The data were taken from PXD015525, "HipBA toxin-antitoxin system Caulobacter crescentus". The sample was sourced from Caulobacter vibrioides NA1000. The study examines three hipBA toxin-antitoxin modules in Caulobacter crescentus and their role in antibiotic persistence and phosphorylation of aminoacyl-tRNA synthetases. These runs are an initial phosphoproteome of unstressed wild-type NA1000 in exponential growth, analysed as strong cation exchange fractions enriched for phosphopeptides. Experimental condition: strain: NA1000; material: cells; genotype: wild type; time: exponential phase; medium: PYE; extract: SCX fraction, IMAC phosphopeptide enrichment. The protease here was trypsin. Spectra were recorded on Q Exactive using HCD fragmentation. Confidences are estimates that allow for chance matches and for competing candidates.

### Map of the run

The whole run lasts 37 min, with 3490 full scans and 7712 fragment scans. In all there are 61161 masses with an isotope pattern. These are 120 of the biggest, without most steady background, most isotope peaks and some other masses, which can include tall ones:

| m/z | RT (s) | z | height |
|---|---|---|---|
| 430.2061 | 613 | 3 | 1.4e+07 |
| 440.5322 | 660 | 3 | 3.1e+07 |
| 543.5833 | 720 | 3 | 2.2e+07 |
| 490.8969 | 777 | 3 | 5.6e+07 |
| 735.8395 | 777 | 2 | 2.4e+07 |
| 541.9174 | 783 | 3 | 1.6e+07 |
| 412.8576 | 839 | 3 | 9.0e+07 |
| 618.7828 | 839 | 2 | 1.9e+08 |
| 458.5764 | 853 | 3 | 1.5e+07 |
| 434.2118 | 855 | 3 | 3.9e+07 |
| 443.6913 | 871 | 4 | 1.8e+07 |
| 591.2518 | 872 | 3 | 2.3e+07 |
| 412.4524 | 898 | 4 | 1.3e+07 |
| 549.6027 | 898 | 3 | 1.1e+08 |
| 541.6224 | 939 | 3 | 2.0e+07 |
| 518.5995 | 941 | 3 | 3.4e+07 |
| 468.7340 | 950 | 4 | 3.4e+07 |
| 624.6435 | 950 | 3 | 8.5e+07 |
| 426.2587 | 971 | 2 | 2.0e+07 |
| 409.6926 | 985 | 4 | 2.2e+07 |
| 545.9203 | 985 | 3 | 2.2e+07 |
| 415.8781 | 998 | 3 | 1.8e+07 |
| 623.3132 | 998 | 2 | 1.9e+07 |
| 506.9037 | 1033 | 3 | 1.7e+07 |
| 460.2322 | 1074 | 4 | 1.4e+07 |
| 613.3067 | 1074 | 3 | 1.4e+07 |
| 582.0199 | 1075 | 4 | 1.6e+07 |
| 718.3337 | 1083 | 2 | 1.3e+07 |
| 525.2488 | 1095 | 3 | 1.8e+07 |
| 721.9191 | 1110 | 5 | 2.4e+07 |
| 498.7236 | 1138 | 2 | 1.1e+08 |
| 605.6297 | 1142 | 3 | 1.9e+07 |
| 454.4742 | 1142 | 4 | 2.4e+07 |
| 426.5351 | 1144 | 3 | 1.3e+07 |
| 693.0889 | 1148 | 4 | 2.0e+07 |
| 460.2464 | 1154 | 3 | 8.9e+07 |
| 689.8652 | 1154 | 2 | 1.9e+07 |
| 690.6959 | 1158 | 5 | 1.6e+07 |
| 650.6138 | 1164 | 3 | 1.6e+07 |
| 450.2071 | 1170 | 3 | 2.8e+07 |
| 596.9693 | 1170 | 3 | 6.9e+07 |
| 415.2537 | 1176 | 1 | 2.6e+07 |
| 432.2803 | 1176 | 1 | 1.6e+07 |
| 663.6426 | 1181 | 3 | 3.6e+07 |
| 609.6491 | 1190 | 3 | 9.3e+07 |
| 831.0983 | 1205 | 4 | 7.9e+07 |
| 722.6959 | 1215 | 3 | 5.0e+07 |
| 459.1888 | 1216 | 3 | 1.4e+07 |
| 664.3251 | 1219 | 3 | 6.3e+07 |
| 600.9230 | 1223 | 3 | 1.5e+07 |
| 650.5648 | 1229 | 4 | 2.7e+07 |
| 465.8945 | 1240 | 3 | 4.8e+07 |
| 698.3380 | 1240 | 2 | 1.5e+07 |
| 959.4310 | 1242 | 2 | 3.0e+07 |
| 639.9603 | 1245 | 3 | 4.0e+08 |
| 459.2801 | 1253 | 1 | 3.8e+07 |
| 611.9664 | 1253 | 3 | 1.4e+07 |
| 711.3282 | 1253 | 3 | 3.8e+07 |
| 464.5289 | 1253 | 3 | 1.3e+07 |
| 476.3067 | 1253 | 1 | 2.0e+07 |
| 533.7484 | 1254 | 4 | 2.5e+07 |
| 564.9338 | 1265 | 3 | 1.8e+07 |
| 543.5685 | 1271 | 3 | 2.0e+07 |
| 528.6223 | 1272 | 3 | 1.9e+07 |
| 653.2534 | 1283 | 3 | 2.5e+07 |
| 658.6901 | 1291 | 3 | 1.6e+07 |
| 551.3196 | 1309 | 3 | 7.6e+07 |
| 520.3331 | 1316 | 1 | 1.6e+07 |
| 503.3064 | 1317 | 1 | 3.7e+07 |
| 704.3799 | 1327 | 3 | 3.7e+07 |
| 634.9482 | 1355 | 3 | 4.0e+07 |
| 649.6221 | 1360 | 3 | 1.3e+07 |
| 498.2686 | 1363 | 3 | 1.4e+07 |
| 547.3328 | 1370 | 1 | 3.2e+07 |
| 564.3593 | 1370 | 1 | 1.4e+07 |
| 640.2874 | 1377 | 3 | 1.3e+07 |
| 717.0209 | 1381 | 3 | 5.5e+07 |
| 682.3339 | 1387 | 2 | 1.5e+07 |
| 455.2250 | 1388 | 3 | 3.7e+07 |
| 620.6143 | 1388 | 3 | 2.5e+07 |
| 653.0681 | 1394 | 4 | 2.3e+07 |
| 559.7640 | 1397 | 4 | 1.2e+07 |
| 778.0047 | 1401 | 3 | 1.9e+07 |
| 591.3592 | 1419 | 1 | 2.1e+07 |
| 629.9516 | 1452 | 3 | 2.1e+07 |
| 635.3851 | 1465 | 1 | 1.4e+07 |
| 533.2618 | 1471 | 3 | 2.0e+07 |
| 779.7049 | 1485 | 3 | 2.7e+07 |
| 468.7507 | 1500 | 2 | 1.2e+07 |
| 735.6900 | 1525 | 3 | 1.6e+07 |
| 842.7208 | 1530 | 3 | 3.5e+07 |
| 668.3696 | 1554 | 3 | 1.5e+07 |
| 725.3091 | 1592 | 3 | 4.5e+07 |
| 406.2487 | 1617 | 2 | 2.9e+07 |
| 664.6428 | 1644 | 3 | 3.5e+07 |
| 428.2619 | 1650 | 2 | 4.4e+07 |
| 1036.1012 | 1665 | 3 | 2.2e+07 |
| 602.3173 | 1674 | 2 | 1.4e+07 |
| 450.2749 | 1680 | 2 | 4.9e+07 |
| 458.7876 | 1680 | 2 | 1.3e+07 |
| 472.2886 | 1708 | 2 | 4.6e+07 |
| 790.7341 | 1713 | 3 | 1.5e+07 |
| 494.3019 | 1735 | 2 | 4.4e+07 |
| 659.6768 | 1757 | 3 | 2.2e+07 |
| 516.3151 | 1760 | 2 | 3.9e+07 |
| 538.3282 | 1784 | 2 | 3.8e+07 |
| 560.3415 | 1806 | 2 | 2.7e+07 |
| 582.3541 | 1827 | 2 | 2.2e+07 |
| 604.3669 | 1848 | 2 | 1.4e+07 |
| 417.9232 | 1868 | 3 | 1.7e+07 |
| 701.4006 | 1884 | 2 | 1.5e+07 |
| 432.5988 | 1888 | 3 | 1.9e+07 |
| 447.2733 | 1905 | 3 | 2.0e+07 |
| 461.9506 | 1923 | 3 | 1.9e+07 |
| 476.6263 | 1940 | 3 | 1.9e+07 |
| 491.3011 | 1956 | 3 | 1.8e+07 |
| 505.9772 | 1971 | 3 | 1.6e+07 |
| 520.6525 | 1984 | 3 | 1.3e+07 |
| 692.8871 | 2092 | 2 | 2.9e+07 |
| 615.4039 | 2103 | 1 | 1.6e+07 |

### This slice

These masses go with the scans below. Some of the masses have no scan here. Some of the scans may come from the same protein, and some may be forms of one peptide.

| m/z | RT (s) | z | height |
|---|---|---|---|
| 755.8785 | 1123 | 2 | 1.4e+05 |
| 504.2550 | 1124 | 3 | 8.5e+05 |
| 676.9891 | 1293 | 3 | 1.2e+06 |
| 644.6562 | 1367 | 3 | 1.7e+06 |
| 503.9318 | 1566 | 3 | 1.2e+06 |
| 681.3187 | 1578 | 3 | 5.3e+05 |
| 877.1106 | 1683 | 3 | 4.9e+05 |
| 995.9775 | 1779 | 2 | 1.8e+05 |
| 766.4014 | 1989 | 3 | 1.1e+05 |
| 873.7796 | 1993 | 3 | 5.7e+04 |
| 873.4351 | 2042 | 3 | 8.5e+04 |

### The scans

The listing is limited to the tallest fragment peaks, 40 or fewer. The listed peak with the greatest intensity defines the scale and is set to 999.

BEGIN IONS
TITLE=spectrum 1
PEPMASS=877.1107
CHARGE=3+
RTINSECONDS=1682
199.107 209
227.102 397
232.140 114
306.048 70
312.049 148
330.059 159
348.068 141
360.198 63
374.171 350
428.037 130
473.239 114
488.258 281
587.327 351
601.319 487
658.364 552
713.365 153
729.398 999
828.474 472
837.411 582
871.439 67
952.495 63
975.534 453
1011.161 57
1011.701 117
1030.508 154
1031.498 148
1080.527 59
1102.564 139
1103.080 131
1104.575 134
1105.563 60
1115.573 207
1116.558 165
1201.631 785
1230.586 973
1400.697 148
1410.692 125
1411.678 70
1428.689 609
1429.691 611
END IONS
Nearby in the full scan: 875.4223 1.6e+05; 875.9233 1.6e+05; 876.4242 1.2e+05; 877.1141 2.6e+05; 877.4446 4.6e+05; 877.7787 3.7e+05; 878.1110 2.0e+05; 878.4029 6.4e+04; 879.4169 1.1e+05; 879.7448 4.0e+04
Rank 1: AEWGLRPAAYDPTPEFVAAVQQGR
ID confidence: 0.99
From: L,D-transpeptidase LdtD (ldtD, A0A0H3C6Z6)
Peak labels:
m/z 199.107: int. PT
m/z 227.102: int. PE
m/z 232.140: y2
m/z 360.198: y3
m/z 374.171: int. PEF
m/z 473.239: int. PEFV
m/z 488.258: y4
m/z 587.327: y5
m/z 601.319: y11^2
m/z 658.364: y6
m/z 713.365: b6
m/z 729.398: y7
m/z 828.474: y8
m/z 871.439: precursor-NH3^3
m/z 952.495: b9
m/z 975.534: y9
m/z 1104.575: y10
m/z 1115.573: b10
m/z 1201.631: y11
m/z 1230.586: b11
m/z 1400.697: a13
m/z 1410.692: b13-H2O
m/z 1411.678: b13-NH3
m/z 1428.689: b13
m/z 1429.691: b13+i

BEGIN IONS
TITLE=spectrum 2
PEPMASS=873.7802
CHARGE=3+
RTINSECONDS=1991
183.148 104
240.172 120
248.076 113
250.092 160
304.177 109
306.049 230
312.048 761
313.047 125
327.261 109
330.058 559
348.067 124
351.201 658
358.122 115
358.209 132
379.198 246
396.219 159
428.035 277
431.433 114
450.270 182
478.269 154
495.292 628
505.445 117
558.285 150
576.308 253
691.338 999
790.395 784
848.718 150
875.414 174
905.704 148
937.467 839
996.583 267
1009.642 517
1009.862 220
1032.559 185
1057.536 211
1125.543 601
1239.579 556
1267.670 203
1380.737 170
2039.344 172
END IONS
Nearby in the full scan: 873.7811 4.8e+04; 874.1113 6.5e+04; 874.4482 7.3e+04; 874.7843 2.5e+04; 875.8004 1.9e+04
Rank 1: QGPIVPFIAETGGLNGMFVDTTAQR
ID confidence: 0.90
From: Bifunctional protein PutA (putA, A0A0H3C5Q1)
Peak labels:
m/z 358.209: int. PFI
m/z 379.198: b4-NH3
m/z 396.219: b4
m/z 478.269: b5-NH3
m/z 495.292: b5
m/z 576.308: y5
m/z 691.338: y6
m/z 790.395: y7
m/z 875.414: y17-H2O^2
m/z 937.467: y8
m/z 1125.543: y10
m/z 1239.579: y11
m/z 1267.670: b13
m/z 1380.737: b14

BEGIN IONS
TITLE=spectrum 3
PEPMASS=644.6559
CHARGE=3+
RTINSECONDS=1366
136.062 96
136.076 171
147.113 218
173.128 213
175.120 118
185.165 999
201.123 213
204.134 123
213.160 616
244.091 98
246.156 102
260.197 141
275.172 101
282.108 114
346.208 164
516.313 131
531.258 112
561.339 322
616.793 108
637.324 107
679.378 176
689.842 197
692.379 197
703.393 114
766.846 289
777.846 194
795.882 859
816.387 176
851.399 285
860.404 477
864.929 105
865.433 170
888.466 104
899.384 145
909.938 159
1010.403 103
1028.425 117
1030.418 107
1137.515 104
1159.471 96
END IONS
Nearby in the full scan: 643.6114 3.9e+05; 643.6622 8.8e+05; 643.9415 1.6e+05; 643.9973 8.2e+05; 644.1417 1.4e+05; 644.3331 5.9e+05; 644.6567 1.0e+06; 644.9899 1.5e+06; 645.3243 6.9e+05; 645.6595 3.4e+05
Rank 1: IVEPDETARNDMPGFIK
ID confidence: 0.99
From: Bifunctional protein PutA (putA, A0A0H3C5Q1)
Peak labels:
m/z 147.113: y1
m/z 185.165: a2
m/z 204.134: y3^2
m/z 213.160: b2
m/z 260.197: y2
m/z 561.339: y5
m/z 689.842: y12^2
m/z 692.379: y6
m/z 795.882: y14^2
m/z 851.399: y15-H2O^2
m/z 860.404: y15^2
m/z 909.938: y16^2

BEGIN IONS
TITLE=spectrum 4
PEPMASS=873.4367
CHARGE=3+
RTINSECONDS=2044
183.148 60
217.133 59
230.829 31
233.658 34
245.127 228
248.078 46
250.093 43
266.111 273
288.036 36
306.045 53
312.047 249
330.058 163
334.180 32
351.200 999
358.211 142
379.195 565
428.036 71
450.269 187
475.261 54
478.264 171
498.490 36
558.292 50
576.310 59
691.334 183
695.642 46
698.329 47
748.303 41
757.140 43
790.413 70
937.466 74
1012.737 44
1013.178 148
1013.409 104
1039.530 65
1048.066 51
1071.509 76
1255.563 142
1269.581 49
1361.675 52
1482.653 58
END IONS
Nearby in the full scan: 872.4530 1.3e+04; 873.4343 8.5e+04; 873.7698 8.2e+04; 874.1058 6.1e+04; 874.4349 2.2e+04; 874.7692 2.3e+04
Compared with scan 2, the neutral mass is about 1.03 Da lighter. Recurring here: that scan's y5, y6, y7 and y8.
Rank 1: [Gln->pyro-Glu]-QGPIVPFIAETGGLNGM[Oxidation]FVDTTAQR
ID confidence: 0.90
From: Bifunctional protein PutA (putA, A0A0H3C5Q1)
Peak labels:
m/z 266.111: b3
m/z 351.200: a4
m/z 358.211: int. PFI
m/z 379.195: b4
m/z 450.269: a5
m/z 475.261: y4
m/z 478.264: b5
m/z 558.292: b6-NH3
m/z 576.310: y5
m/z 691.334: y6
m/z 790.413: y7
m/z 937.466: y8
m/z 1255.563: y11
m/z 1361.675: y13-CH4SO

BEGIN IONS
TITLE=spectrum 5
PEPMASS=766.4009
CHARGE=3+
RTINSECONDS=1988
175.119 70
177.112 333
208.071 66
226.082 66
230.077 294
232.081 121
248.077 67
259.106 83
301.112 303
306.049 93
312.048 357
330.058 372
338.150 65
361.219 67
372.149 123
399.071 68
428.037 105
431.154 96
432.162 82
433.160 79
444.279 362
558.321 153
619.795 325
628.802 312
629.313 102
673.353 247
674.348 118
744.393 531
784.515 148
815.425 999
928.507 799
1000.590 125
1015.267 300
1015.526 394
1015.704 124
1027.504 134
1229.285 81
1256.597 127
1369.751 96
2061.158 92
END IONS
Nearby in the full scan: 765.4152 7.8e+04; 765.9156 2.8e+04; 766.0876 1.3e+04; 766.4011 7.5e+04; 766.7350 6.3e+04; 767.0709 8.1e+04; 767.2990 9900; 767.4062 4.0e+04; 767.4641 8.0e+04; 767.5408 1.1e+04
Rank 1: DNAAAWREIQTILAADNPVTK
ID confidence: 0.99
From: N-succinylarginine dihydrolase 1 (astB1, Q9AAL4)
Peak labels:
m/z 230.077: b2
m/z 301.112: b3
m/z 372.149: b4
m/z 444.279: y4
m/z 558.321: y5
m/z 619.795: b11-H2O^2
m/z 628.802: b11^2
m/z 673.353: y6
m/z 744.393: y7
m/z 815.425: y8
m/z 928.507: y9
m/z 1027.504: b9
m/z 1256.597: b11

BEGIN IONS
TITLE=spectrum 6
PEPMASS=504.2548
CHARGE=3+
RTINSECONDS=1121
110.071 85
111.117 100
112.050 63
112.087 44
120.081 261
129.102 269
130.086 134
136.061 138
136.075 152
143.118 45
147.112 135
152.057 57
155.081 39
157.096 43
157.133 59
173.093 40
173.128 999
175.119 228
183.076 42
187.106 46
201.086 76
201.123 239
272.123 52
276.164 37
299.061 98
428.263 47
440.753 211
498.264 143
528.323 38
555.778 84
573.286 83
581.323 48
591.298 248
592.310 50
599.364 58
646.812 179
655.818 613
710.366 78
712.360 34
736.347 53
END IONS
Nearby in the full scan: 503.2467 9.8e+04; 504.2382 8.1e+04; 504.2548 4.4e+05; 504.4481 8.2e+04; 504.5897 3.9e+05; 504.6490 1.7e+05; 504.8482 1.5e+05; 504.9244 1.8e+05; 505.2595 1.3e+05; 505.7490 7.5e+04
Rank 1: SLEADDTYATLRR
ID confidence: 0.99
From: N-succinylarginine dihydrolase 1 (astB1, Q9AAL4)
Peak labels:
m/z 112.087: immonium R-NH3
m/z 136.075: immonium Y
m/z 155.081: int. AT-H2O
m/z 173.093: int. AT
m/z 173.128: a2
m/z 175.119: y1
m/z 183.076: int. EA-H2O
m/z 201.086: int. EA
m/z 201.123: b2
m/z 440.753: y7^2
m/z 498.264: y8^2
m/z 528.323: y4-NH3
m/z 555.778: y9^2
m/z 591.298: y10^2
m/z 599.364: y5-NH3
m/z 646.812: y11-H2O^2
m/z 655.818: y11^2
m/z 712.360: y12^2

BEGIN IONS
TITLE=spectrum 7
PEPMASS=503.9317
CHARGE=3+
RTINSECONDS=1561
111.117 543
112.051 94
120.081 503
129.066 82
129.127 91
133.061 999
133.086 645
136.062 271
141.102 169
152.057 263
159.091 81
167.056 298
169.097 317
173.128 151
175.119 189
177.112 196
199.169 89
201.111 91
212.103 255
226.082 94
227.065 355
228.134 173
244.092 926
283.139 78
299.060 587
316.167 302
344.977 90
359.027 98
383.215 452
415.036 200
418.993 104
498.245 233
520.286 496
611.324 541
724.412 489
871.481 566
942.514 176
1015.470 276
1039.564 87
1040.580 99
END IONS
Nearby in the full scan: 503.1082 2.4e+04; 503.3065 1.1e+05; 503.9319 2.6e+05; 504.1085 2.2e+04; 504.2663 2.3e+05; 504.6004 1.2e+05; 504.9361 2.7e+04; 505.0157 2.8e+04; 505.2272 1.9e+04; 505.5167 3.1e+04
Rank 1: DQINPAFLLDHAR
ID confidence: 0.99
From: N-succinylarginine dihydrolase 1 (astB1, Q9AAL4)
Peak labels:
m/z 120.081: immonium F
m/z 141.102: int. PA-CO
m/z 169.097: int. PA
m/z 175.119: y1
m/z 212.103: int. NP
m/z 226.082: b2-H2O
m/z 227.065: b2-NH3
m/z 228.134: int. IN
m/z 244.092: b2
m/z 283.139: int. NPA
m/z 316.167: int. PAF
m/z 383.215: y3
m/z 498.245: y4
m/z 520.286: y9^2
m/z 611.324: y5
m/z 724.412: y6
m/z 871.481: y7
m/z 942.514: y8
m/z 1039.564: y9

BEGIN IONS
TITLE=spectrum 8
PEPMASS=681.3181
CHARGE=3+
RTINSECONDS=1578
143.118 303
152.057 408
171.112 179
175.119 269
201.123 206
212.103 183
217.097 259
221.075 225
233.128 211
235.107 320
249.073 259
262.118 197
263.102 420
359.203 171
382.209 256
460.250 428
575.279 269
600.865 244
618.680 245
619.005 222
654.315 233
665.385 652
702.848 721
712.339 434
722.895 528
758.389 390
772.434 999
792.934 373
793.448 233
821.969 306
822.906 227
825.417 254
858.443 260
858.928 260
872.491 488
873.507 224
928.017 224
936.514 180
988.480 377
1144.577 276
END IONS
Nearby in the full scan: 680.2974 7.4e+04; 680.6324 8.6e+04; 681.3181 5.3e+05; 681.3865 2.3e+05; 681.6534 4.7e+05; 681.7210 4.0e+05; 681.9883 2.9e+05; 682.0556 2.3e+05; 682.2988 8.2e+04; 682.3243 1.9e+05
Rank 1: FDFNNPYGVYLHDTPSR
ID confidence: 0.99
From: L,D-transpeptidase LdtD (ldtD, A0A0H3C6Z6)
Peak labels:
m/z 175.119: y1
m/z 235.107: a2
m/z 263.102: b2
m/z 359.203: y3
m/z 460.250: y4
m/z 575.279: y5
m/z 654.315: y11^2
m/z 702.848: y12^2
m/z 712.339: y6
m/z 825.417: y7
m/z 988.480: y8
m/z 1144.577: y10

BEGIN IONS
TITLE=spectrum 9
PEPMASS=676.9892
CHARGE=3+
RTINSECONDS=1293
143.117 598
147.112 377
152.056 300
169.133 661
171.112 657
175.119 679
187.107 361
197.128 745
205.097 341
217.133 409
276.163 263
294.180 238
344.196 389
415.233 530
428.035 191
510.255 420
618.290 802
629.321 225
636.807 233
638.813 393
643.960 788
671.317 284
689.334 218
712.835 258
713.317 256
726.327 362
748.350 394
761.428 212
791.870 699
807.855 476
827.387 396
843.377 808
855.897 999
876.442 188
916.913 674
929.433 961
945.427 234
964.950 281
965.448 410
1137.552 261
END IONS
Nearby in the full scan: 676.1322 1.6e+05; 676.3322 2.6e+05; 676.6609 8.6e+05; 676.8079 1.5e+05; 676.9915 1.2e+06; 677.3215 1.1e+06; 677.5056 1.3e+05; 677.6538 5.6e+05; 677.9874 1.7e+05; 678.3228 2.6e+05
Rank 1: VAFGASASAENFDSRELEK picked at isotope +1
ID confidence: 0.90
From: Histidine phosphotransferase ChpT (chpT, A0A0H3CDR5)
Peak labels:
m/z 143.117: a2
m/z 147.112: y1
m/z 171.112: b2
m/z 712.835: y12^2
m/z 748.350: y13^2
m/z 791.870: y14^2
m/z 827.387: y15^2
m/z 855.897: y16^2
m/z 876.442: y7
m/z 929.433: y17^2
m/z 964.950: y18^2
m/z 965.448: y18^2+i
m/z 1137.552: y9

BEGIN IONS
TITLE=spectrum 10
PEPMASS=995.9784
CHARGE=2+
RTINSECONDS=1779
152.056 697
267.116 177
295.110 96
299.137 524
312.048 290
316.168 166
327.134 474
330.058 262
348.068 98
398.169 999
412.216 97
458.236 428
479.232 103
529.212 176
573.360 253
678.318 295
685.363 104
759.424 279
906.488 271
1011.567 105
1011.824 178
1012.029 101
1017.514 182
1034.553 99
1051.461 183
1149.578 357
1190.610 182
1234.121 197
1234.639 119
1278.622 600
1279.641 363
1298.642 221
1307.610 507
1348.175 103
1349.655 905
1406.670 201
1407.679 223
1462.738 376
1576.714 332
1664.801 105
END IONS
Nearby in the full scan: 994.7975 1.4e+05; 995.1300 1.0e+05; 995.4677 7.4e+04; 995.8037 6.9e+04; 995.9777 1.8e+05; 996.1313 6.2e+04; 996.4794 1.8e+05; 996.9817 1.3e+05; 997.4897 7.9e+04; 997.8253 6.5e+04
Rank 1: YYAMLAEDQFGEAEILK
ID confidence: 0.99
From: Bifunctional protein PutA (putA, A0A0H3C5Q1)
Peak labels:
m/z 299.137: a2
m/z 316.168: int. AML
m/z 327.134: b2
m/z 398.169: b3
m/z 479.232: int. YAML
m/z 529.212: b4
m/z 573.360: y5
m/z 759.424: y7
m/z 906.488: y8
m/z 1017.514: y9-NH3
m/z 1034.553: y9
m/z 1149.578: y10
m/z 1278.622: y11
m/z 1349.655: y12
m/z 1462.738: y13
m/z 1664.801: y15

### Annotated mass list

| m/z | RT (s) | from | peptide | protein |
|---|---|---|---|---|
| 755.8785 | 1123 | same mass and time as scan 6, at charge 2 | SLEADDTYATLRR | astB1 |
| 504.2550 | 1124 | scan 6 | SLEADDTYATLRR | astB1 |
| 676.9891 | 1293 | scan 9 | VAFGASASAENFDSRELEK picked at isotope +1 | chpT |
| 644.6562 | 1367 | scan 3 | IVEPDETARNDMPGFIK | putA |
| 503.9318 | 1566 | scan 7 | DQINPAFLLDHAR | astB1 |
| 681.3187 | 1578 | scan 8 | FDFNNPYGVYLHDTPSR | ldtD |
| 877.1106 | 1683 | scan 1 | AEWGLRPAAYDPTPEFVAAVQQGR | ldtD |
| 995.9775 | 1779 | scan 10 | YYAMLAEDQFGEAEILK | putA |
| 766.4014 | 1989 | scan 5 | DNAAAWREIQTILAADNPVTK | astB1 |
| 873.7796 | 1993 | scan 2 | QGPIVPFIAETGGLNGMFVDTTAQR | putA |
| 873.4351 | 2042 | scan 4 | [Gln->pyro-Glu]-QGPIVPFIAETGGLNGM[Oxidation]FVDTTAQR | putA |

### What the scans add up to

- Scans 1 and 8: 2 peptides of L,D-transpeptidase LdtD (ldtD, A0A0H3C6Z6). These scans cover residues 132-155 and 392-408 of its 502 residues.
- Scans 2, 3, 4 and 10: 3 peptides of Bifunctional protein PutA (putA, A0A0H3C5Q1). These scans cover residues 128-144, 648-664 and 780-804 of its 1029 residues.
- Scans 5, 6 and 7: 3 peptides of N-succinylarginine dihydrolase 1 (astB1, Q9AAL4). These scans cover residues 138-150, 317-337 and 368-380 of its 426 residues.